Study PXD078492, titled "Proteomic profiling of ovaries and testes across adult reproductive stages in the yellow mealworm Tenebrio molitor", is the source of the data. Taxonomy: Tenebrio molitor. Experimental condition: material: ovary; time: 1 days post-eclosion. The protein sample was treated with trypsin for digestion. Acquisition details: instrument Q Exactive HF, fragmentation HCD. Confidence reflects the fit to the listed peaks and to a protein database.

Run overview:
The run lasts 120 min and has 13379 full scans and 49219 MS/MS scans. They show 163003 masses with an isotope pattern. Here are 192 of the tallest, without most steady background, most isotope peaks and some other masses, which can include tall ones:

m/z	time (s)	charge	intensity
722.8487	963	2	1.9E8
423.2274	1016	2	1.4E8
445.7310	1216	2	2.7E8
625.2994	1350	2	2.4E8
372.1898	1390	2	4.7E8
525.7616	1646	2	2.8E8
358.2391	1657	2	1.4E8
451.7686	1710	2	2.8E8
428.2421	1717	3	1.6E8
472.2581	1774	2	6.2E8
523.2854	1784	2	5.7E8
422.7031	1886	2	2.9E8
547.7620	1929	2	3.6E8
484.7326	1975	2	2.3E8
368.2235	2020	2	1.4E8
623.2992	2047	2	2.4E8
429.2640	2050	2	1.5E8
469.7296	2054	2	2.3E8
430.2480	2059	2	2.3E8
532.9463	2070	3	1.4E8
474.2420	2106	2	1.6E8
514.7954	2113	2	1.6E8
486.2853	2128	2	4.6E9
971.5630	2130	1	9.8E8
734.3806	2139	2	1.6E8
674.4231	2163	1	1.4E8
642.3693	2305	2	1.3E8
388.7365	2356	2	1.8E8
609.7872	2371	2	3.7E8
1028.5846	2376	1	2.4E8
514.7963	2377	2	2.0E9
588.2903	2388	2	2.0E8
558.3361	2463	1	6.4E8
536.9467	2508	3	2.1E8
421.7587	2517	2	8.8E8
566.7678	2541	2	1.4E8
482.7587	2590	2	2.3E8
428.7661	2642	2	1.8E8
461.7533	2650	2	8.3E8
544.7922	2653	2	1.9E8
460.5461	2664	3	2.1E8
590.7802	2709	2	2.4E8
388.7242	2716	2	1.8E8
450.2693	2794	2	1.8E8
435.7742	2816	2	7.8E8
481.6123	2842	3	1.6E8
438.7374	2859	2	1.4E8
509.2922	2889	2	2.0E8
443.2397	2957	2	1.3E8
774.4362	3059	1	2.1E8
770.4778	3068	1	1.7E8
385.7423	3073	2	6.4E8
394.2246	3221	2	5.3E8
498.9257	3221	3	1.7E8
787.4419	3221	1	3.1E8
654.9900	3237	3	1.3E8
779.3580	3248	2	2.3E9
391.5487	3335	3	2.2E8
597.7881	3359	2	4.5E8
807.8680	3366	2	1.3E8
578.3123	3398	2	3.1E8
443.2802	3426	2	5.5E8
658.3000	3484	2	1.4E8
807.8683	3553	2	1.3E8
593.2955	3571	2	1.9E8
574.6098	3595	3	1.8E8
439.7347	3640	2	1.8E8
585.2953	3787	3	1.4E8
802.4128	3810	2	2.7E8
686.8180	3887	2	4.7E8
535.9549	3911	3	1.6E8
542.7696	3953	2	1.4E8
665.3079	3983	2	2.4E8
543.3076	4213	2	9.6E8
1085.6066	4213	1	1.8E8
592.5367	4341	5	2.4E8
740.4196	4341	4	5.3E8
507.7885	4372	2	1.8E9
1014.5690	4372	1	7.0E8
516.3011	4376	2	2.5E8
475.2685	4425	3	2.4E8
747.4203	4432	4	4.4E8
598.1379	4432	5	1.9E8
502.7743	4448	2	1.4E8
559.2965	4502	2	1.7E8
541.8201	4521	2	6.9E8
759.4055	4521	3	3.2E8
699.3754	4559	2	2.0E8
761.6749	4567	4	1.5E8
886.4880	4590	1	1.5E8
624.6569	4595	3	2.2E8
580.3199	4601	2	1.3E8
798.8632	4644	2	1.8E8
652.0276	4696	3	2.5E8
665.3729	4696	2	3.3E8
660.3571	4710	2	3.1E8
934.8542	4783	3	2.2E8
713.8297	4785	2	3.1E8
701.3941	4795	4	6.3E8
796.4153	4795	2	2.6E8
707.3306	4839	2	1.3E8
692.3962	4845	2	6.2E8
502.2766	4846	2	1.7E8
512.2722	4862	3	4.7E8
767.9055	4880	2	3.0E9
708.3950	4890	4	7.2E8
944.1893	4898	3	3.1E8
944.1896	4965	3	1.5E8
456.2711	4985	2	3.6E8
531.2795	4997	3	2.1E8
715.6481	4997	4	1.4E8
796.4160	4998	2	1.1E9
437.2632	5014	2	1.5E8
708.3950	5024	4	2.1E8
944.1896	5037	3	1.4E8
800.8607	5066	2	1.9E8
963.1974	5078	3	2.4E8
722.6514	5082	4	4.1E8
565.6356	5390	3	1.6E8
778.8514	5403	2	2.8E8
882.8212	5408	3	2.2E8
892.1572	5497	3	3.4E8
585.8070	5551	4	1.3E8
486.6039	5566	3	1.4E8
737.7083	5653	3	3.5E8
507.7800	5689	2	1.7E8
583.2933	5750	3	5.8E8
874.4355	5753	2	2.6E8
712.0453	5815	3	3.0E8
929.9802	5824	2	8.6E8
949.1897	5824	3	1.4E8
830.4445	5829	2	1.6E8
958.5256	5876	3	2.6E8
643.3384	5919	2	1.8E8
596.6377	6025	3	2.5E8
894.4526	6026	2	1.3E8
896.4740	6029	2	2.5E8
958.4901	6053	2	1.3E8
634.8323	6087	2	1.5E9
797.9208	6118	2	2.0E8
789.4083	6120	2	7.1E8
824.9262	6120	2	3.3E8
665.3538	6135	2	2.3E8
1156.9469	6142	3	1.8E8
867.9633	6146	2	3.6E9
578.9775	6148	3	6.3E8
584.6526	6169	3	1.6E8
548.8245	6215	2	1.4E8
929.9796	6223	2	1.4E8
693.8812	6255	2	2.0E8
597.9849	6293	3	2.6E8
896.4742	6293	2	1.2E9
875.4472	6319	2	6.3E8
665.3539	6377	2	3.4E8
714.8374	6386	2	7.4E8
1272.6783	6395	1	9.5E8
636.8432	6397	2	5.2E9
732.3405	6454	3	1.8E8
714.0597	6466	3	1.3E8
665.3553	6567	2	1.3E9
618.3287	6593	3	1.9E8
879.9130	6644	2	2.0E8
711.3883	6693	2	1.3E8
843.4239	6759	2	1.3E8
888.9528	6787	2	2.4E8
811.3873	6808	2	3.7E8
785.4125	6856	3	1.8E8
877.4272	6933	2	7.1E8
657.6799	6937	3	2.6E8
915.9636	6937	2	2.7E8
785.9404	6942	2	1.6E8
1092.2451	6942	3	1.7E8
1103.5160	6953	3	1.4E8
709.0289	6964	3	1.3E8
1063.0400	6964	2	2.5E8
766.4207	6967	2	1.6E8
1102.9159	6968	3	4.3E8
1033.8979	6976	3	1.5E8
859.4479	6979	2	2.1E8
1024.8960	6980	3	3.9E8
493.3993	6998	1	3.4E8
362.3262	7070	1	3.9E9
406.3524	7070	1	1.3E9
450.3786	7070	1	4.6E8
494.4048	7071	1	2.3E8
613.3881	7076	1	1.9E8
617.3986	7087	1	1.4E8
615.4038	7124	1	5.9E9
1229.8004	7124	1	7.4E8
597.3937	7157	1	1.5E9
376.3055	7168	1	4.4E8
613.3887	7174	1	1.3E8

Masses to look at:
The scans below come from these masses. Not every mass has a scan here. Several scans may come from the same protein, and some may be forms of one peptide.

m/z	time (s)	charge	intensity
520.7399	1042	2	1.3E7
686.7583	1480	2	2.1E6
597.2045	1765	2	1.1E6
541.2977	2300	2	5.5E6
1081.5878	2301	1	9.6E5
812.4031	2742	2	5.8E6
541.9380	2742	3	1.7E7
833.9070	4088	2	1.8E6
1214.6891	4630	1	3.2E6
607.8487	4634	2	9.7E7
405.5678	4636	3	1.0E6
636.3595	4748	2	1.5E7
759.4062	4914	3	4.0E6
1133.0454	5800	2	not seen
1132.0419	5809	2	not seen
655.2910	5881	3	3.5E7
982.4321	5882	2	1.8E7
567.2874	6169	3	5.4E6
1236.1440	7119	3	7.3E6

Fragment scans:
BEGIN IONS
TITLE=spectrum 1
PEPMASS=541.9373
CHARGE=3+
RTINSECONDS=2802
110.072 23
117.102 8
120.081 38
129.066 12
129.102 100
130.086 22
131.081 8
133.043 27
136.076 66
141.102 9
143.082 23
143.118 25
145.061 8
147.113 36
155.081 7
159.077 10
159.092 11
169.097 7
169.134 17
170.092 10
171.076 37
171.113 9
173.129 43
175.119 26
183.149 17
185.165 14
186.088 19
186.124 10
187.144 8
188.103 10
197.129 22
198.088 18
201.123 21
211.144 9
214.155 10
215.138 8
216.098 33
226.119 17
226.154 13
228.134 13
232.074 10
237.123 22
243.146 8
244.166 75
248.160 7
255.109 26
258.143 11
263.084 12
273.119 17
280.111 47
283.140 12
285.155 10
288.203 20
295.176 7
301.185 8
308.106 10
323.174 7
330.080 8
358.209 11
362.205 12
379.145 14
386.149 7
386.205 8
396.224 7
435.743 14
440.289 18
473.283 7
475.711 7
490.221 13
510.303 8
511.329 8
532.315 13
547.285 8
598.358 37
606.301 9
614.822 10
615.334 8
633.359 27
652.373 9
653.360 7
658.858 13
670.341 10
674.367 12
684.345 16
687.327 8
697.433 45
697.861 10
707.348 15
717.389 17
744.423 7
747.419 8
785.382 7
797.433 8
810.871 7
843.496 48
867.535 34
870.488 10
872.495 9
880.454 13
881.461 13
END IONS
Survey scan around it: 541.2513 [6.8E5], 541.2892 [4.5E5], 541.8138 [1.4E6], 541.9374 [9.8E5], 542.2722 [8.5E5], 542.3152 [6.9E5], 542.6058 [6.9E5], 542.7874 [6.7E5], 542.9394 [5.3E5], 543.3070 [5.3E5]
Sequence: C(+57.02)FAC(+57.02)NKPITGIGGTK
Confidence: 99%
Source protein: LIM zinc-binding domain-containing protein (GEV33_003168, A0A8J6LHY9)
Interpreted peaks: {"y1+": 147.11, "y2+": 248.16, "y4+": 362.21, "y6+": 532.32, "y7+": 633.36, "y9+": 843.50, "y13++": 658.86, "b2+": 308.11, "b3+": 379.15, "y1-H2O+": 129.10, "y1-NH3+": 130.09, "y6-NH3++": 258.14, "y12-NH3++": 614.82, "a1+": 133.04, "a2+": 280.11, "immonium F": 120.08}

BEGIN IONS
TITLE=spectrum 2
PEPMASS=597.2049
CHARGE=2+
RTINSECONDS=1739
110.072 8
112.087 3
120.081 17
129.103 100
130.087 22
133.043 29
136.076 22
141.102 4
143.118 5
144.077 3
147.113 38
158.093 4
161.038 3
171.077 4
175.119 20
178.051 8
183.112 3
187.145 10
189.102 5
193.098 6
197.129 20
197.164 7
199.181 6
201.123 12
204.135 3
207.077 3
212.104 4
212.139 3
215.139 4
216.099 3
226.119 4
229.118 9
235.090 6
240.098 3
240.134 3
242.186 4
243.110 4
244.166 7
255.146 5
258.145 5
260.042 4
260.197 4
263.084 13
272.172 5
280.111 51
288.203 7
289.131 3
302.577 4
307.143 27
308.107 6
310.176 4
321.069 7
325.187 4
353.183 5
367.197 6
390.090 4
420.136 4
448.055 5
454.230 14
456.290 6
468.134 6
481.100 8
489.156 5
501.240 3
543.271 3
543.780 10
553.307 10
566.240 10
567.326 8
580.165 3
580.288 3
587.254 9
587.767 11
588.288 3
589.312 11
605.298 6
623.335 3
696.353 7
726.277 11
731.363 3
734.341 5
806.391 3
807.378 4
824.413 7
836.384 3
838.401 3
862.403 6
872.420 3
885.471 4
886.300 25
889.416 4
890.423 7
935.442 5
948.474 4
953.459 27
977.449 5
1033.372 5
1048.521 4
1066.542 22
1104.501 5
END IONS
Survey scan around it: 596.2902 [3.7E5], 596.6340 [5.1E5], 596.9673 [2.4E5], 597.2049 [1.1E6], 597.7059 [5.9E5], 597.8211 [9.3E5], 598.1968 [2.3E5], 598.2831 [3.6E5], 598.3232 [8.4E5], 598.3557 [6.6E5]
Sequence: C(+57.02)FC(+57.02)C(+57.02)C(+57.02)VC(+57.02)K
Confidence: 99%
Source protein: LIM zinc-binding domain-containing protein (GEV33_003168, A0A8J6LHY9)
Interpreted peaks: {"y1+": 147.11, "y2+": 307.14, "y4+": 566.24, "y5+": 726.28, "y6+": 886.30, "y7+": 1033.37, "b2+": 308.11, "b3+": 468.13, "y1-H2O+": 129.10, "y1-NH3+": 130.09, "y2-H2O+": 289.13, "a1+": 133.04, "a2+": 280.11, "internal C(+57.02)C(+57.02)V": 420.14, "internal C(+57.02)C(+57.02)C(+57.02)": 481.10, "internal C(+57.02)C(+57.02)C(+57.02)V": 580.17, "immonium F": 120.08}
Likely also present: KLEQEISGYK, 2+, precursor 597.82. Ions: b2+ 242.19, y2+ 310.18, y3+ 367.20, y4+ 454.23, y6+ 696.35, y7+ 824.41, b8+ 885.47, y8+ 953.46, y9+ 1066.54

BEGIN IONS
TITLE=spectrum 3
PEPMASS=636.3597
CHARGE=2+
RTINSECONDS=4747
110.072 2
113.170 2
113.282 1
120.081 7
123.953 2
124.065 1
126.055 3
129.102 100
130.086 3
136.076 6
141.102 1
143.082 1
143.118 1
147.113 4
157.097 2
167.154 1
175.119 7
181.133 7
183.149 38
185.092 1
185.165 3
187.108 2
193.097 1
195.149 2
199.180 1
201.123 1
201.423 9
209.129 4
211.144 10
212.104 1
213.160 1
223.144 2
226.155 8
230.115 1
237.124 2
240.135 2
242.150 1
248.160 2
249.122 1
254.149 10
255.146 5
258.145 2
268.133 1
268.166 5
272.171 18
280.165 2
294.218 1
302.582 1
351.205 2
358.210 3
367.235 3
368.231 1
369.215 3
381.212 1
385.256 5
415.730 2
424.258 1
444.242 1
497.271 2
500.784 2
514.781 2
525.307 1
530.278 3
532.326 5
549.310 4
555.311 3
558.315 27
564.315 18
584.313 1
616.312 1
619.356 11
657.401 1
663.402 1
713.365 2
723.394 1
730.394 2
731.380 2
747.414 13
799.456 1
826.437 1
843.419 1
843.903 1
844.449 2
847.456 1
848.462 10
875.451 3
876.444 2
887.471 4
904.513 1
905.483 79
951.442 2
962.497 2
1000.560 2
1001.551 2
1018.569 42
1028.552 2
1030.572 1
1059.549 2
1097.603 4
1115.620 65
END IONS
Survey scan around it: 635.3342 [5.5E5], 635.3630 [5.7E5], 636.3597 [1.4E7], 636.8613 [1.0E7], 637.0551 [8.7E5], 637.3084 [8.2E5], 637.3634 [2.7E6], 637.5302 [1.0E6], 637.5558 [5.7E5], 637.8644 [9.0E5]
Sequence: (+57.02)-VPIGTQSFIPR
Confidence: 85%
Source protein: LIM zinc-binding domain-containing protein (GEV33_003168, A0A8J6LHY9)
Interpreted peaks: {"y1+": 175.12, "y2+": 272.17, "y3+": 385.26, "y4+": 532.33, "y5+": 619.36, "y6+": 747.41, "y7+": 848.46, "y8+": 905.48, "y9+": 1018.57, "y10+": 1115.62, "y10++": 558.32, "b1+": 157.10, "b2+": 254.15, "b3+": 367.24, "b4+": 424.26, "b5+": 525.31, "b8+": 887.47, "b10+": 1097.60, "y2-NH3+": 255.15, "y3-NH3+": 368.23, "y6-NH3+": 730.39, "y7-H2O++": 415.73, "y8-H2O++": 444.24, "y9-NH3+": 1001.55, "y9-H2O++": 500.78, "y10-H2O++": 549.31, "a1+": 129.10, "a2+": 226.16, "internal PI-CO": 183.15, "internal PI": 211.14, "internal TQ-H2O": 212.10, "internal TQ": 230.12, "internal PIG": 268.17, "internal FIP": 358.21, "internal PIGT": 369.22, "internal PIGTQ": 497.27, "immonium F": 120.08}

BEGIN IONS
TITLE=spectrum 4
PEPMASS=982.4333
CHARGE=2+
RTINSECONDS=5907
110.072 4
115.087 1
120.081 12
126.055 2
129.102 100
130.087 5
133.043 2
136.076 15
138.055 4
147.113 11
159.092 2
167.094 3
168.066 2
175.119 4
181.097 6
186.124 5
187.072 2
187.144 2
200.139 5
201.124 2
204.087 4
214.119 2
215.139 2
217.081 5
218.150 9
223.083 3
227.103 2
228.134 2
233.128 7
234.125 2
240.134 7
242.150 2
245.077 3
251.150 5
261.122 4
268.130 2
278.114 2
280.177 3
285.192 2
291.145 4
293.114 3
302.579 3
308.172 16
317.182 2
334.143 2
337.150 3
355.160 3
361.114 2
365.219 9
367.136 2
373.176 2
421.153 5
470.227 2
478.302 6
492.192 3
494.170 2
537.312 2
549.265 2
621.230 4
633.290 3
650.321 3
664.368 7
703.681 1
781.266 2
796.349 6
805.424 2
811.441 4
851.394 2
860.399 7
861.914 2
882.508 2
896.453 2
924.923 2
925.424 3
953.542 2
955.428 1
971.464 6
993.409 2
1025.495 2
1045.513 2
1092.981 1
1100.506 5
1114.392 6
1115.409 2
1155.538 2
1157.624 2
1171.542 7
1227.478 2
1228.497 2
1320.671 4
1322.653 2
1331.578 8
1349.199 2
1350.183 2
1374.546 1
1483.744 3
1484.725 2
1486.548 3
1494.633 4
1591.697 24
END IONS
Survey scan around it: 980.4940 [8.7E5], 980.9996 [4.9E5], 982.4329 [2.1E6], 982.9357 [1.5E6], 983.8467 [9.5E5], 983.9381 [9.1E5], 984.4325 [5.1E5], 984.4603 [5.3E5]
Sequence: DEKPYC(+57.02)AEC(+57.02)FGELFAK
Confidence: 99%
Source protein: LIM zinc-binding domain-containing protein (GEV33_003168, A0A8J6LHY9)
Interpreted peaks: {"y1+": 147.11, "y2+": 218.15, "y3+": 365.22, "y4+": 478.30, "y6+": 664.37, "y7+": 811.44, "y8+": 971.46, "y9+": 1100.51, "y10+": 1171.54, "y11+": 1331.58, "y12+": 1494.63, "y13+": 1591.70, "y13++": 796.35, "y14++": 860.40, "y15++": 924.92, "b2+": 245.08, "b3+": 373.18, "b4+": 470.23, "b5+": 633.29, "b8+": 993.41, "b12+": 1486.55, "y1-H2O+": 129.10, "y1-NH3+": 130.09, "y2-H2O+": 200.14, "y2-NH3+": 201.12, "y14-H2O++": 851.39, "b3-H2O+": 355.16, "a2+": 217.08, "internal FGE": 334.14, "internal PYC(+57.02)": 421.15, "internal PYC(+57.02)A": 492.19, "internal EC(+57.02)FG": 494.17, "internal PYC(+57.02)AE": 621.23, "internal PYC(+57.02)AEC(+57.02)": 781.27, "immonium F": 120.08, "immonium C(cam)": 133.04, "immonium Y": 136.08, "y15++ M+1": 925.42}

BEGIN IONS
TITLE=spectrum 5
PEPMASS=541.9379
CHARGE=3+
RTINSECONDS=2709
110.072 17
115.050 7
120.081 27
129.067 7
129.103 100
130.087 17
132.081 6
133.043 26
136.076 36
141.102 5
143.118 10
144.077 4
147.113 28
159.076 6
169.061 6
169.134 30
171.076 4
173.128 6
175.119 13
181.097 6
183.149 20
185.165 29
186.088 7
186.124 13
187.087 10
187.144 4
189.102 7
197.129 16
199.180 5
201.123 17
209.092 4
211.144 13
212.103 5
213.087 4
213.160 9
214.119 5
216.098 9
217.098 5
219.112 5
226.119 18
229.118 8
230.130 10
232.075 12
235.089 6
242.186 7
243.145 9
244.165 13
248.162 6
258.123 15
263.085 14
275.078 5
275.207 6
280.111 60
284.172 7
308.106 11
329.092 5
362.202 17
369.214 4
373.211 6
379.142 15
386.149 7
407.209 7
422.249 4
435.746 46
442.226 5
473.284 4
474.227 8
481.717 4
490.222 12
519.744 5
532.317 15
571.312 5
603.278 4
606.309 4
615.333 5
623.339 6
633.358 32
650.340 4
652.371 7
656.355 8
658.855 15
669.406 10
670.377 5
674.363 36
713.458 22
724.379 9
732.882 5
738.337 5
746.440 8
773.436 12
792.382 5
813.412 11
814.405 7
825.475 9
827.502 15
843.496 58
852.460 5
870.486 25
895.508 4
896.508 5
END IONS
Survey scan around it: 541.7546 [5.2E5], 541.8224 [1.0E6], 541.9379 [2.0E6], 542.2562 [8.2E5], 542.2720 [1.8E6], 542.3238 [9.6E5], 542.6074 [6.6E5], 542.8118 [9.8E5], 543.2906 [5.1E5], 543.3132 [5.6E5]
The same precursor as scan 1, but 2 min earlier. Shared peaks include that scan's b3+, y1+, y2+, y4+, y6+, y7+, y9+ and y13++.
Sequence: C(+57.02)FAC(+57.02)NKPITGIGGTK
Confidence: 99%
Source protein: LIM zinc-binding domain-containing protein (GEV33_003168, A0A8J6LHY9)
Interpreted peaks: {"y1+": 147.11, "y2+": 248.16, "y4+": 362.20, "y6+": 532.32, "y7+": 633.36, "y8+": 746.44, "y9+": 843.50, "y9++": 422.25, "y12++": 623.34, "y13++": 658.86, "b2+": 308.11, "b3+": 379.14, "y1-H2O+": 129.10, "y1-NH3+": 130.09, "y9-H2O+": 825.48, "y13-NH3++": 650.34, "a1+": 133.04, "a2+": 280.11, "internal GGT": 216.10, "internal PITG": 369.21, "immonium F": 120.08}

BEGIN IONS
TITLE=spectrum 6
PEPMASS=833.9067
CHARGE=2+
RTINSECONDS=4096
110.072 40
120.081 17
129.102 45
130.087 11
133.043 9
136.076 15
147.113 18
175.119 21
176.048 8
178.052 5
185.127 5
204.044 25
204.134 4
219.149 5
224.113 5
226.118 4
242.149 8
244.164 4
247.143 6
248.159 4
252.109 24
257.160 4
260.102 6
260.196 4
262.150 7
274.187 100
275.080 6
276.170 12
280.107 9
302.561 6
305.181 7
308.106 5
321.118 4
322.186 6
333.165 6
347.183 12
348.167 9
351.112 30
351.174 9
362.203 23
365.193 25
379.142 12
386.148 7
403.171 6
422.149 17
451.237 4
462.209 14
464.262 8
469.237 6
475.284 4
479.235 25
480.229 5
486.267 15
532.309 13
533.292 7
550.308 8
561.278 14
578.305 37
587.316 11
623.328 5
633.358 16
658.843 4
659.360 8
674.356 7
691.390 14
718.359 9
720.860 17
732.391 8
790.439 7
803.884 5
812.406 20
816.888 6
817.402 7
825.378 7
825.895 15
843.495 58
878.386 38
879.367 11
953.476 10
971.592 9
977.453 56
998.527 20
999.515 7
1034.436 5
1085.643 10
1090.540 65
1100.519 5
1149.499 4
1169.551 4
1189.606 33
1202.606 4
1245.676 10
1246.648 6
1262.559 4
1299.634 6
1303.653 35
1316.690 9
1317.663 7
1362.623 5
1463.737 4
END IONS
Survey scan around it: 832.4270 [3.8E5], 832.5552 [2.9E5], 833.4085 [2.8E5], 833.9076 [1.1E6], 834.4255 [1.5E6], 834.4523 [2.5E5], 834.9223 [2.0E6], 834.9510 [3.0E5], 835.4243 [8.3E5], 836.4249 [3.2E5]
Against scan 5, the neutral mass is about 43.01 Da heavier. Shared peaks include scan 5's y1+, y2+, y4+, y6+, y7+, y9+, y12++ and y13++. Shifted by that mass: scan 5's b2+ to 351.11, b3+ to 422.15.
Sequence: (+43.01)-C(+57.02)FAC(+57.02)NKPITGIGGTK
Confidence: 90%
Source protein: LIM zinc-binding domain-containing protein (GEV33_003168, A0A8J6LHY9)
Interpreted peaks: {"y1+": 147.11, "y2+": 248.16, "y3+": 305.18, "y4+": 362.20, "y5+": 475.28, "y6+": 532.31, "y7+": 633.36, "y9+": 843.50, "y10+": 971.59, "y11+": 1085.64, "y12+": 1245.68, "y12++": 623.33, "y13+": 1316.69, "y13++": 658.84, "y14++": 732.39, "b1+": 204.04, "b2+": 351.11, "b3+": 422.15, "b8+": 1034.44, "b12+": 1362.62, "y1-H2O+": 129.10, "y1-NH3+": 130.09, "a1+": 176.05, "precursor-NH3++": 825.38, "internal FAC(+57.02)": 379.14, "immonium F": 120.08, "immonium C(cam)": 133.04}

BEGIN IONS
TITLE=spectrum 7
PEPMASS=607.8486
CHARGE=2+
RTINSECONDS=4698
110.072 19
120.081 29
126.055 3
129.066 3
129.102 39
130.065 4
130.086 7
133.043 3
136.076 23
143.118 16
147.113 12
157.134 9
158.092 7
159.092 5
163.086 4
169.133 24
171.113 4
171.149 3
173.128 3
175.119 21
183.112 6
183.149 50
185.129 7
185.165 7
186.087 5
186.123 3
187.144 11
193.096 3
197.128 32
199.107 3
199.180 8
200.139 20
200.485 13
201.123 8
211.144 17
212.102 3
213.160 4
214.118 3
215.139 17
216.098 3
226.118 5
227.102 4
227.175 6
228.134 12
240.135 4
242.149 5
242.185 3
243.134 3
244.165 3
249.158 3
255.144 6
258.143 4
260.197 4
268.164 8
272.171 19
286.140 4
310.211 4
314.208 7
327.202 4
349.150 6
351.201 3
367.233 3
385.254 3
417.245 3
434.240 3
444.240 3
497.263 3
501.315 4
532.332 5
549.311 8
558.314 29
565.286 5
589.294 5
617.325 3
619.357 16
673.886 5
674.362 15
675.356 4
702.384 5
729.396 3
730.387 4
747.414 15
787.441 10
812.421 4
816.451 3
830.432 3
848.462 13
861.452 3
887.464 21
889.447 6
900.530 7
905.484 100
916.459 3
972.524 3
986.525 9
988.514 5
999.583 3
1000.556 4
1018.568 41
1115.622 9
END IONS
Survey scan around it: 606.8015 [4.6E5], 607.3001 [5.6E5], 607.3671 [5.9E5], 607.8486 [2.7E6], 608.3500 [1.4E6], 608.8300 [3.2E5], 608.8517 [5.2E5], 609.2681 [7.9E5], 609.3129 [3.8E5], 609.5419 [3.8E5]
Against scan 3, the neutral mass is about 57.02 Da lighter. The peaks in common include that scan's y3+, y5+, y6+, y7+, y8+, y9+, y10+ and y10++. Moved by the same mass: that scan's b2+ to 197.13, b3+ to 310.21, b4+ to 367.23.
Sequence: VPIGTQSFIPR
Confidence: 99%
Source protein: LIM zinc-binding domain-containing protein (GEV33_003168, A0A8J6LHY9)
Interpreted peaks: {"y1+": 175.12, "y2+": 272.17, "y3+": 385.25, "y5+": 619.36, "y6+": 747.41, "y7+": 848.46, "y8+": 905.48, "y9+": 1018.57, "y10+": 1115.62, "y10++": 558.31, "b2+": 197.13, "b3+": 310.21, "b4+": 367.23, "y1-NH3+": 158.09, "y2-NH3+": 255.14, "y6-NH3+": 730.39, "y8-H2O++": 444.24, "y9-H2O+": 1000.56, "y10-H2O++": 549.31, "a2+": 169.13, "internal IG-CO": 143.12, "internal IG": 171.11, "internal PI-CO": 183.15, "internal PI": 211.14, "internal QS": 216.10, "internal PIG": 268.16, "immonium F": 120.08}

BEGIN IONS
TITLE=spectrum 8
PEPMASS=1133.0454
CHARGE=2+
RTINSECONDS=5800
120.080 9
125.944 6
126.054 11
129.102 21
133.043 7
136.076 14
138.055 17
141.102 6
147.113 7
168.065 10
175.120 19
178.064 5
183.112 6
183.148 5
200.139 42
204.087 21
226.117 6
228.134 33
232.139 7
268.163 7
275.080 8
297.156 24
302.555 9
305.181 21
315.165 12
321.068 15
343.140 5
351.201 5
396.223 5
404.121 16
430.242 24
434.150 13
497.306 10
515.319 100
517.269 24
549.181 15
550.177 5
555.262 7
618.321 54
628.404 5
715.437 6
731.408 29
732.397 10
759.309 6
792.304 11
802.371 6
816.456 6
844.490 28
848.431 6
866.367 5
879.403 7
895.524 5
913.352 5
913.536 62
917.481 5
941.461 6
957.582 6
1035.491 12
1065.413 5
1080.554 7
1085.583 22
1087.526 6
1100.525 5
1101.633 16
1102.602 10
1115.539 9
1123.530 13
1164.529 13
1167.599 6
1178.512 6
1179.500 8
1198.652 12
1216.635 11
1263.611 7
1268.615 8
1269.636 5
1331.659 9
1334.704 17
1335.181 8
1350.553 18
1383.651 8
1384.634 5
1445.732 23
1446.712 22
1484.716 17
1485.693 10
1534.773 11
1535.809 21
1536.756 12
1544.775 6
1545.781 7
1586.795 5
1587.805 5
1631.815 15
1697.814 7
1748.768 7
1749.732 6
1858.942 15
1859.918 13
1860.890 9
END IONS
Sequence: C(+57.02)C(+57.02)LDKDC(+57.02)LLGDPTSLPLGTK with an M+2 precursor
Confidence: 99%
Source protein: LIM zinc-binding domain-containing protein (GEV33_003168, A0A8J6LHY9)
Interpreted peaks: {"y1+": 147.11, "y3+": 305.18, "y5+": 515.32, "y6+": 628.40, "y7+": 715.44, "y9+": 913.54, "y11+": 1085.58, "y12+": 1198.65, "y15+": 1586.80, "b2+": 321.07, "b3+": 434.15, "b4+": 549.18, "b6+": 792.30, "b8+": 1065.41, "b9+": 1178.51, "b11+": 1350.55, "b15+": 1748.77, "y1-H2O+": 129.10, "y5-H2O+": 497.31, "y9-H2O+": 895.52, "b15-NH3++": 866.37, "a1+": 133.04, "precursor-NH3++": 1123.53, "internal PLG": 268.16, "y15+ M+1": 1587.81}

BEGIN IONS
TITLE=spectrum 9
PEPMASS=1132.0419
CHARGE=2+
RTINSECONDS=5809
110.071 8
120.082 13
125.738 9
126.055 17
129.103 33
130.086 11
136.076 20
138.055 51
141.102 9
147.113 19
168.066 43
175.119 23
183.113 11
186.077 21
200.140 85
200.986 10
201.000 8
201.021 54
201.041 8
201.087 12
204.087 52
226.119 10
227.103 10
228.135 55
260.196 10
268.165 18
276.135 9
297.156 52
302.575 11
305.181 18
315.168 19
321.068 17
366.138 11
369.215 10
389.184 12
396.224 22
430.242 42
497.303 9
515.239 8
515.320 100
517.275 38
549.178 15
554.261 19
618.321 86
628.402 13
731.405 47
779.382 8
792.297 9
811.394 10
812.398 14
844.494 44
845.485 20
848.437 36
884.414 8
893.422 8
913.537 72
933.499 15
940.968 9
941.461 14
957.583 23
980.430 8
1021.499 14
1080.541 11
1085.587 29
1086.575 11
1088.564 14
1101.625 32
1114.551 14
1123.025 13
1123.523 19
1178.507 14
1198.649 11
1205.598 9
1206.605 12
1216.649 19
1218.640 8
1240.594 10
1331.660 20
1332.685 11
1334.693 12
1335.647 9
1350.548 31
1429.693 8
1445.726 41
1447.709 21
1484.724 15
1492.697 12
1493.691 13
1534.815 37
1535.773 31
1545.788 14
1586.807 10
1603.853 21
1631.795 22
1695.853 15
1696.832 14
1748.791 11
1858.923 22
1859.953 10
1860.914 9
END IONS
Sequence: C(+57.02)C(+57.02)LDKDC(+57.02)LLGDPTSLPLGTK
Confidence: 99%
Source protein: LIM zinc-binding domain-containing protein (GEV33_003168, A0A8J6LHY9)
Interpreted peaks: {"y1+": 147.11, "y3+": 305.18, "y5+": 515.32, "y6+": 628.40, "y9+": 913.54, "y11+": 1085.59, "y12+": 1198.65, "y15+": 1586.81, "b2+": 321.07, "b4+": 549.18, "b6+": 792.30, "b9+": 1178.51, "b11+": 1350.55, "b15+": 1748.79, "y1-H2O+": 129.10, "y1-NH3+": 130.09, "y5-H2O+": 497.30, "precursor-H2O++": 1123.03, "precursor-NH3++": 1123.52}

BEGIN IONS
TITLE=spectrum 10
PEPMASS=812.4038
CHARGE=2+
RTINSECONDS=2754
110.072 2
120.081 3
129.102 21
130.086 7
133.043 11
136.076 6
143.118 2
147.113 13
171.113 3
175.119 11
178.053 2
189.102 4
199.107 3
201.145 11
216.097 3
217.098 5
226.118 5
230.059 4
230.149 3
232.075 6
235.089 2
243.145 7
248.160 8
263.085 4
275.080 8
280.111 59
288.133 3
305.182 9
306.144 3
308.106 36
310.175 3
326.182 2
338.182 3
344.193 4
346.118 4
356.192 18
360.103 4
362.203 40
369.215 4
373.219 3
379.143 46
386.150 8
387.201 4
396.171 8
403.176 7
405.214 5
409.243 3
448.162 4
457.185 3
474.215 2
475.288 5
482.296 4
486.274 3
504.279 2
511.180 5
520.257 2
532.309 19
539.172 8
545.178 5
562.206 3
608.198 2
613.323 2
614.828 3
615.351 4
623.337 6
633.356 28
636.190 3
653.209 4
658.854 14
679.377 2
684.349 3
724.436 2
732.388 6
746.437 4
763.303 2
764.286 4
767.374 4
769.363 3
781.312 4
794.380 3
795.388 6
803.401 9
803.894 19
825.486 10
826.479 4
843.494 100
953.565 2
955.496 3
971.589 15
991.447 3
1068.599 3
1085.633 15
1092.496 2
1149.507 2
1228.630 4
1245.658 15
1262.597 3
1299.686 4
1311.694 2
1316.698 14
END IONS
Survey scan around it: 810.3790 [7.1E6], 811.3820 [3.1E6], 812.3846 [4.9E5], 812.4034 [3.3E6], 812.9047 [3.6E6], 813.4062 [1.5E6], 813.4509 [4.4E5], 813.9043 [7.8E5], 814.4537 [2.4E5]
The same neutral mass as scan 5, at another charge. The peaks in common include scan 5's y2+, y4+, y6+, y7+, y8+, y9+, y12++ and y13++.
Sequence: C(+57.02)FAC(+57.02)NKPITGIGGTK
Confidence: 99%
Source protein: LIM zinc-binding domain-containing protein (GEV33_003168, A0A8J6LHY9)
Interpreted peaks: {"y1+": 147.11, "y2+": 248.16, "y3+": 305.18, "y4+": 362.20, "y5+": 475.29, "y6+": 532.31, "y7+": 633.36, "y8+": 746.44, "y9+": 843.49, "y10+": 971.59, "y11+": 1085.63, "y12+": 1245.66, "y12++": 623.34, "y13+": 1316.70, "y13++": 658.85, "y14++": 732.39, "b2+": 308.11, "b3+": 379.14, "b4+": 539.17, "b6+": 781.31, "b8+": 991.45, "b9+": 1092.50, "b10+": 1149.51, "b11+": 1262.60, "y1-H2O+": 129.10, "y1-NH3+": 130.09, "y2-H2O+": 230.15, "y4-H2O+": 344.19, "y7-H2O+": 615.35, "y9-H2O+": 825.49, "y11-NH3+": 1068.60, "y12-NH3+": 1228.63, "b5-NH3+": 636.19, "b6-H2O+": 763.30, "b6-NH3+": 764.29, "a1+": 133.04, "a2+": 280.11, "a4+": 511.18, "precursor-H2O++": 803.40, "precursor-NH3++": 803.89, "internal GI-CO": 143.12, "internal GI": 171.11, "internal GGT": 216.10, "internal AC(+57.02)": 232.08, "internal NK": 243.15, "internal C(+57.02)N": 275.08, "internal AC(+57.02)N": 346.12, "internal PITG": 369.22, "internal C(+57.02)NK": 403.18, "internal AC(+57.02)NK": 474.22, "internal PITGI": 482.30, "immonium F": 120.08}

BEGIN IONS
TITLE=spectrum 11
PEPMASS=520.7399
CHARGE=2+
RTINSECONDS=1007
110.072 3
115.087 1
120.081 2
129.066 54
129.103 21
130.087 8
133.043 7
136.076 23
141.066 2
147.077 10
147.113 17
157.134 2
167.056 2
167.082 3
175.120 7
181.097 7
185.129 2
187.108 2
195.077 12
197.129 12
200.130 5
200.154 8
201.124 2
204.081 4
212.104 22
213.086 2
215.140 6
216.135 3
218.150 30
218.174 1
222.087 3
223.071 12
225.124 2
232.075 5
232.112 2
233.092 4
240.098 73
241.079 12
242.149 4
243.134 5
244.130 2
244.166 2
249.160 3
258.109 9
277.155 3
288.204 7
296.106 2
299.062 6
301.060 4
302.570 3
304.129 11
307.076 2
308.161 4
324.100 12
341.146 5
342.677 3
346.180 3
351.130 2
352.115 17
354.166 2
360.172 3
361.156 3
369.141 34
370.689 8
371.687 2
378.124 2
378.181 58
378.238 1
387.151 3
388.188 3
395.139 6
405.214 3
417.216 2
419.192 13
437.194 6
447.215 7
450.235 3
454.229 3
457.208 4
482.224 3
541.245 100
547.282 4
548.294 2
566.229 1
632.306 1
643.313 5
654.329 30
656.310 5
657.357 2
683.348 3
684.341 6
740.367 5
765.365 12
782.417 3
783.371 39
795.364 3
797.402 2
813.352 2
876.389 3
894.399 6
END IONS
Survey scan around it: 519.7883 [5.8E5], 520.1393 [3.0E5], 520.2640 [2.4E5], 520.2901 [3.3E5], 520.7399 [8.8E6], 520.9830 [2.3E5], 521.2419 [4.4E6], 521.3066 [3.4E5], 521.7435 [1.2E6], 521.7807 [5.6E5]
Sequence: EQEIYC(+57.02)AK
Confidence: 99%
Source protein: LIM zinc-binding domain-containing protein (GEV33_003168, A0A8J6LHY9)
Interpreted peaks: {"y1+": 147.11, "y2+": 218.15, "y3+": 378.18, "y4+": 541.25, "y5+": 654.33, "y6+": 783.37, "b2+": 258.11, "b3+": 387.15, "y1-H2O+": 129.10, "y1-NH3+": 130.09, "y2-NH3+": 201.12, "y3-H2O+": 360.17, "y3-NH3+": 361.16, "y6-H2O+": 765.37, "y7-NH3+": 894.40, "y7-H2O++": 447.22, "b2-H2O+": 240.10, "b2-NH3+": 241.08, "b3-H2O+": 369.14, "b4-H2O+": 482.22, "internal C(+57.02)A-CO": 204.08, "internal EI-CO": 215.14, "internal EI-H2O": 225.12, "internal C(+57.02)A": 232.08, "internal EI": 243.13, "internal IY-CO": 249.16, "internal IY": 277.16, "internal YC(+57.02)-CO": 296.11, "internal YC(+57.02)": 324.10, "internal YC(+57.02)A": 395.14, "internal EIYC(+57.02)": 566.23, "immonium C(cam)": 133.04, "immonium Y": 136.08}

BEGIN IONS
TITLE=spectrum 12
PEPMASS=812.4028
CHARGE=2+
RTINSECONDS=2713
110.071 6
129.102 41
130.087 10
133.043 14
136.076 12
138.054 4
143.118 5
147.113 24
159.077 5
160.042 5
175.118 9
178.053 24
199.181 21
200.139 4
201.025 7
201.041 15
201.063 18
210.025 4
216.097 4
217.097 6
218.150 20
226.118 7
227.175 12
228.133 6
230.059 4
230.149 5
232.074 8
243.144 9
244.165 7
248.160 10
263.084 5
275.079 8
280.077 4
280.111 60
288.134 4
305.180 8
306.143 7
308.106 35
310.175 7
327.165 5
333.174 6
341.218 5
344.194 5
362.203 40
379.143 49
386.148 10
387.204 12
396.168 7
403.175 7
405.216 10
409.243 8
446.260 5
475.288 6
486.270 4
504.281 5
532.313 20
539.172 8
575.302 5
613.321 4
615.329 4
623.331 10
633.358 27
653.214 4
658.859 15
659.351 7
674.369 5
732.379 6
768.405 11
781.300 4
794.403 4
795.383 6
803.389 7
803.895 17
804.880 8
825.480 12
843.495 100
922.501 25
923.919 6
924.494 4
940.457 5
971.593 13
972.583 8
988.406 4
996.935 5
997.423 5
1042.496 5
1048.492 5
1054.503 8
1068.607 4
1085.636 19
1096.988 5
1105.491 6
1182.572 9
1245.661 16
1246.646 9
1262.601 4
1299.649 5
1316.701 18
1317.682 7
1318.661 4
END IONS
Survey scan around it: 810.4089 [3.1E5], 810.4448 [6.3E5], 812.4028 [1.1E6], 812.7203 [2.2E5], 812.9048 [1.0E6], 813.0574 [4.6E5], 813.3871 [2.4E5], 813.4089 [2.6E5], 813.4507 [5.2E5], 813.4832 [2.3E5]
The same neutral mass as scan 5, in a different charge state and at about the same time. Shared peaks include scan 5's y1+, y2+, y4+, y6+, y7+, y9+, y12++ and y13++.
Sequence: C(+57.02)FAC(+57.02)NKPITGIGGTK
Confidence: 99%
Source protein: LIM zinc-binding domain-containing protein (GEV33_003168, A0A8J6LHY9)
Interpreted peaks: {"y1+": 147.11, "y2+": 248.16, "y3+": 305.18, "y4+": 362.20, "y5+": 475.29, "y6+": 532.31, "y7+": 633.36, "y9+": 843.50, "y10+": 971.59, "y11+": 1085.64, "y12+": 1245.66, "y12++": 623.33, "y13+": 1316.70, "y13++": 658.86, "y14++": 732.38, "b2+": 308.11, "b3+": 379.14, "b4+": 539.17, "b5+": 653.21, "b6+": 781.30, "b11+": 1262.60, "y1-H2O+": 129.10, "y1-NH3+": 130.09, "y2-H2O+": 230.15, "y4-H2O+": 344.19, "y9-H2O+": 825.48, "y11-NH3+": 1068.61, "y13-NH3+": 1299.65, "a1+": 133.04, "a2+": 280.11, "precursor-H2O++": 803.39, "precursor-NH3++": 803.90, "internal TG": 159.08, "internal GGT": 216.10, "internal GIG": 228.13, "internal AC(+57.02)": 232.07, "internal NK": 243.14, "internal C(+57.02)N": 275.08, "internal C(+57.02)NK": 403.18}

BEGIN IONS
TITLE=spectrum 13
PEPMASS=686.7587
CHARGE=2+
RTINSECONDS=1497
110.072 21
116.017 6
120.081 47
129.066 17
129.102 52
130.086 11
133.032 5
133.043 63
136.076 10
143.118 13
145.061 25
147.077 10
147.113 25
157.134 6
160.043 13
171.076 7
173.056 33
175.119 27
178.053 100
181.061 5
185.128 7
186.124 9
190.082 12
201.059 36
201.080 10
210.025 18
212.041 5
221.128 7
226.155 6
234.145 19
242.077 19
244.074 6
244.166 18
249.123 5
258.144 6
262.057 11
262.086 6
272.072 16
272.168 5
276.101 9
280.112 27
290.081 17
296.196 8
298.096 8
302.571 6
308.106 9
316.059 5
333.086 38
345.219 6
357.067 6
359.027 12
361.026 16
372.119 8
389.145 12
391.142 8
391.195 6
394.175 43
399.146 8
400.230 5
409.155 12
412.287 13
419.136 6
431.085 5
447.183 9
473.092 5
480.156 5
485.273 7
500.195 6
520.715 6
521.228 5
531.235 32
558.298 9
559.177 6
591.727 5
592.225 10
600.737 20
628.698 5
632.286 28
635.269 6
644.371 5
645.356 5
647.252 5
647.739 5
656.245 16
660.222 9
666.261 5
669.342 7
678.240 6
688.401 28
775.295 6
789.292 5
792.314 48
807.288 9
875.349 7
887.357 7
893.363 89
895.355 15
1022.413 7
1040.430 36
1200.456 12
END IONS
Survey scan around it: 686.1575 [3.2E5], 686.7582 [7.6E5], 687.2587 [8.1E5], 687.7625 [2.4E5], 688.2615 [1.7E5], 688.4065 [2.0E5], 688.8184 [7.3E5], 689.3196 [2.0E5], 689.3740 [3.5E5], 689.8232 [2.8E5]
Sequence: (+43.01)-EC(+57.02)FTC(+57.02)THC(+57.02)SK
Confidence: 90%
Source protein: LIM zinc-binding domain-containing protein (GEV33_003168, A0A8J6LHY9)
Interpreted peaks: {"y1+": 147.11, "y2+": 234.15, "y3+": 394.18, "y4+": 531.24, "y5+": 632.29, "y6+": 792.31, "y7+": 893.36, "y7++": 447.18, "y8+": 1040.43, "y8++": 520.72, "y9+": 1200.46, "y9++": 600.74, "b1+": 173.06, "b2+": 333.09, "b3+": 480.16, "y1-H2O+": 129.10, "y1-NH3+": 130.09, "y6-NH3+": 775.30, "y7-H2O+": 875.35, "y8-H2O+": 1022.41, "y9-H2O++": 591.73, "y9-NH3++": 592.23, "a1+": 145.06, "precursor-NH3++": 678.24, "internal C(+57.02)FT-H2O": 391.14, "internal C(+57.02)TH": 399.15, "internal C(+57.02)FT": 409.16, "internal TC(+57.02)TH": 500.20, "internal C(+57.02)THC(+57.02)": 559.18, "immonium H": 110.07, "immonium F": 120.08, "immonium C(cam)": 133.04}

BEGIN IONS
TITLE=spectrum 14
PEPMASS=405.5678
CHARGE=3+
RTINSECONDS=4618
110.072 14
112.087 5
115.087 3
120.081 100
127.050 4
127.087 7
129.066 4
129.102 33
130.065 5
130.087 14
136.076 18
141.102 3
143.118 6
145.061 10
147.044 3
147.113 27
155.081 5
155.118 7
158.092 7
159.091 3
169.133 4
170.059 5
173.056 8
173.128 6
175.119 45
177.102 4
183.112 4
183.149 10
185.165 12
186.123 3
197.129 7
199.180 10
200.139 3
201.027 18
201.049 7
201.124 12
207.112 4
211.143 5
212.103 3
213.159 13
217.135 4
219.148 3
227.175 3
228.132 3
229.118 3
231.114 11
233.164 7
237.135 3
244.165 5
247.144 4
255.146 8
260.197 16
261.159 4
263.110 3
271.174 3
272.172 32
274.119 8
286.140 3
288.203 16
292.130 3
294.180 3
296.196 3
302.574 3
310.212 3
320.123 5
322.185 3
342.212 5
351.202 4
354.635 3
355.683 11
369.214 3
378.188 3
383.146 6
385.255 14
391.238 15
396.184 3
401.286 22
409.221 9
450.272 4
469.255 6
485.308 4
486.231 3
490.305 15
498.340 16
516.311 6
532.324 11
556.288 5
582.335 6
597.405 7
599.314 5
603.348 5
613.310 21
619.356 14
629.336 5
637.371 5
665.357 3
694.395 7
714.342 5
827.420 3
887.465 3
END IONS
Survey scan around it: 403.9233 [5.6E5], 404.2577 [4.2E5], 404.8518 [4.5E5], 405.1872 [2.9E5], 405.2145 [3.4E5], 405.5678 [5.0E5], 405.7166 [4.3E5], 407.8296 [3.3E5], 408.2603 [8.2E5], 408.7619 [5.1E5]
Same neutral mass as scan 7, in a different charge state. Recurring here: scan 7's b2+, b3+, y1+, y2+, y3+ and y5+.
Sequence: VPIGTQSFIPR
Confidence: 99%
Source protein: LIM zinc-binding domain-containing protein (GEV33_003168, A0A8J6LHY9)
Interpreted peaks: {"y1+": 175.12, "y2+": 272.17, "y3+": 385.26, "y4+": 532.32, "y5+": 619.36, "b2+": 197.13, "b3+": 310.21, "y1-NH3+": 158.09, "y2-NH3+": 255.15, "y8-H2O+": 887.47, "b5-H2O+": 450.27, "b7-H2O+": 665.36, "a2+": 169.13, "internal PIGT": 369.21, "immonium R-NH3": 112.09, "immonium F": 120.08}

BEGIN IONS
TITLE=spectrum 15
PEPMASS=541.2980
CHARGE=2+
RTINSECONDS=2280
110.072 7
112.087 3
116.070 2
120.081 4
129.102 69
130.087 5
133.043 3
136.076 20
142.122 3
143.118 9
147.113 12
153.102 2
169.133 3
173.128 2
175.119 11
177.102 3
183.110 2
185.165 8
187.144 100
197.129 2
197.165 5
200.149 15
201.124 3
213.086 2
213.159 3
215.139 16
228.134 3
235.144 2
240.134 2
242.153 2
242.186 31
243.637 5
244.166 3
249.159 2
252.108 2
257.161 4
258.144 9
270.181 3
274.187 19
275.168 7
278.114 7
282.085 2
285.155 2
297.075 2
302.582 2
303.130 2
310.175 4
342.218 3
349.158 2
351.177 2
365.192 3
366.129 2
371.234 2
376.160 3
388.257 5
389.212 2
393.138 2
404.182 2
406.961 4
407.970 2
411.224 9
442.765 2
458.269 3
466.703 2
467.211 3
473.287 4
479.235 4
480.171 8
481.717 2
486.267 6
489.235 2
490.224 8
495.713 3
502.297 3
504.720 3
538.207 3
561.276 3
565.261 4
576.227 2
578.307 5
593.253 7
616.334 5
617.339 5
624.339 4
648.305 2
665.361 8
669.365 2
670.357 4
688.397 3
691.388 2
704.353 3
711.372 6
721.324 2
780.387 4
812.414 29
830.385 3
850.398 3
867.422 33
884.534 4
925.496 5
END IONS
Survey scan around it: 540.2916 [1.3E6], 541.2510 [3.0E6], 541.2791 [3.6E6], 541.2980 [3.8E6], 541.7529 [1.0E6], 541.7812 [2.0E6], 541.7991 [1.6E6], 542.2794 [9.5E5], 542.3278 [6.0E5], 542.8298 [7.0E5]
Sequence: (+57.02)-VITSGGVTYK
Confidence: 90%
Source protein: LIM zinc-binding domain-containing protein (GEV33_003168, A0A8J6LHY9)
Interpreted peaks: {"y1+": 147.11, "y2+": 310.18, "y3+": 411.22, "y6+": 624.34, "y7+": 711.37, "y8+": 812.41, "y9+": 925.50, "b2+": 270.18, "b3+": 371.23, "b4+": 458.27, "y1-NH3+": 130.09, "a1+": 129.10, "a2+": 242.19, "internal GVT-H2O": 240.13, "internal GVT": 258.14, "internal TSGG": 303.13, "immonium Y": 136.08}

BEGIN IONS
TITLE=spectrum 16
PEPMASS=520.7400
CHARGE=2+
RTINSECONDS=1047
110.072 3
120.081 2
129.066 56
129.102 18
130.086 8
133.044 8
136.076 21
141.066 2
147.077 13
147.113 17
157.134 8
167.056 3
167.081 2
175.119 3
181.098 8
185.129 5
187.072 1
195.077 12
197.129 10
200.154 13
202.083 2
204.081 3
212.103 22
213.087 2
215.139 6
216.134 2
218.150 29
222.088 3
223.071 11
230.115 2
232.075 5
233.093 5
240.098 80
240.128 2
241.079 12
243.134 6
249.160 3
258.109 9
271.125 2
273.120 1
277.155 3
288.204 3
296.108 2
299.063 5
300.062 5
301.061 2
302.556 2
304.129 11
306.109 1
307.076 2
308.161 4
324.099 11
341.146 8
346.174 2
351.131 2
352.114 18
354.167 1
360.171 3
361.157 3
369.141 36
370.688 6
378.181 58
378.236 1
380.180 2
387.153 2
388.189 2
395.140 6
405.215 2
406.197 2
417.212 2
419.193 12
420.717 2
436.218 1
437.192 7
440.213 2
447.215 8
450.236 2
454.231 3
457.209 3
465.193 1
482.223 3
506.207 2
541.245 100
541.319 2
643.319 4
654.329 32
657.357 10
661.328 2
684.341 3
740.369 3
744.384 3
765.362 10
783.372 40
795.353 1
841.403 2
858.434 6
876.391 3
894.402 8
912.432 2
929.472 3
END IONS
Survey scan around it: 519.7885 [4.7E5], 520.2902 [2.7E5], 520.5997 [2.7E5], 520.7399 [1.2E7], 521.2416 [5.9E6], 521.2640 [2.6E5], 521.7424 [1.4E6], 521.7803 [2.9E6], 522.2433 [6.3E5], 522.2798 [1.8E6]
The same precursor as scan 11. The peaks in common include that scan's b2+, b3+, y1+, y2+, y3+, y4+, y5+ and y6+.
Sequence: EQEIYC(+57.02)AK
Confidence: 99%
Source protein: LIM zinc-binding domain-containing protein (GEV33_003168, A0A8J6LHY9)
Interpreted peaks: {"y1+": 147.11, "y2+": 218.15, "y3+": 378.18, "y4+": 541.25, "y4++": 271.13, "y5+": 654.33, "y6+": 783.37, "b2+": 258.11, "b3+": 387.15, "y1-H2O+": 129.10, "y1-NH3+": 130.09, "y3-H2O+": 360.17, "y3-NH3+": 361.16, "y6-H2O+": 765.36, "y7-NH3+": 894.40, "y7-H2O++": 447.22, "b2-H2O+": 240.10, "b2-NH3+": 241.08, "b3-H2O+": 369.14, "b4-H2O+": 482.22, "a2+": 230.12, "internal C(+57.02)A-CO": 204.08, "internal EI-CO": 215.14, "internal C(+57.02)A": 232.08, "internal EI": 243.13, "internal IY-CO": 249.16, "internal IY": 277.16, "internal YC(+57.02)-CO": 296.11, "internal YC(+57.02)": 324.10, "internal EIY-H2O": 388.19, "internal YC(+57.02)A": 395.14, "internal EIY": 406.20, "immonium C(cam)": 133.04, "immonium Y": 136.08}

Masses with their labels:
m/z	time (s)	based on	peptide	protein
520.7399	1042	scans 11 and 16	EQEIYC(+57.02)AK	LIM zinc-binding domain-containing protein (A0A8J6LHY9)
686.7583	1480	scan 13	(+43.01)-EC(+57.02)FTC(+57.02)THC(+57.02)SK	LIM zinc-binding domain-containing protein (A0A8J6LHY9)
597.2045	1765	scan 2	C(+57.02)FC(+57.02)C(+57.02)C(+57.02)VC(+57.02)K	LIM zinc-binding domain-containing protein (A0A8J6LHY9)
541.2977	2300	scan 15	(+57.02)-VITSGGVTYK	LIM zinc-binding domain-containing protein (A0A8J6LHY9)
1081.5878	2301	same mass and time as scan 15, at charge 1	(+57.02)-VITSGGVTYK	LIM zinc-binding domain-containing protein (A0A8J6LHY9)
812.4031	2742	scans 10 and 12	C(+57.02)FAC(+57.02)NKPITGIGGTK	LIM zinc-binding domain-containing protein (A0A8J6LHY9)
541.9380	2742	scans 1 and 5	C(+57.02)FAC(+57.02)NKPITGIGGTK	LIM zinc-binding domain-containing protein (A0A8J6LHY9)
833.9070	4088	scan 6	(+43.01)-C(+57.02)FAC(+57.02)NKPITGIGGTK	LIM zinc-binding domain-containing protein (A0A8J6LHY9)
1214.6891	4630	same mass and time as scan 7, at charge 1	VPIGTQSFIPR	LIM zinc-binding domain-containing protein (A0A8J6LHY9)
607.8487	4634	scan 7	VPIGTQSFIPR	LIM zinc-binding domain-containing protein (A0A8J6LHY9)
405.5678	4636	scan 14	VPIGTQSFIPR	LIM zinc-binding domain-containing protein (A0A8J6LHY9)
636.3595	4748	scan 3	(+57.02)-VPIGTQSFIPR	LIM zinc-binding domain-containing protein (A0A8J6LHY9)
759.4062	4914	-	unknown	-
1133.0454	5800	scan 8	C(+57.02)C(+57.02)LDKDC(+57.02)LLGDPTSLPLGTK with an M+2 precursor	LIM zinc-binding domain-containing protein (A0A8J6LHY9)
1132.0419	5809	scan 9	C(+57.02)C(+57.02)LDKDC(+57.02)LLGDPTSLPLGTK	LIM zinc-binding domain-containing protein (A0A8J6LHY9)
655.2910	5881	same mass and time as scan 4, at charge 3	DEKPYC(+57.02)AEC(+57.02)FGELFAK	LIM zinc-binding domain-containing protein (A0A8J6LHY9)
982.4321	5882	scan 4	DEKPYC(+57.02)AEC(+57.02)FGELFAK	LIM zinc-binding domain-containing protein (A0A8J6LHY9)
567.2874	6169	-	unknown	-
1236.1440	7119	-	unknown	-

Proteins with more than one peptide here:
- Scans 1, 2, 3, 4, 5, 6, 7, 8, 9, 10, 11, 12, 13, 14, 15 and 16: 8 peptides of LIM zinc-binding domain-containing protein (GEV33_003168, A0A8J6LHY9). These scans cover residues 51-70, 83-109, 125-134, 141-150, 161-176 and 178-192 of its 238 residues.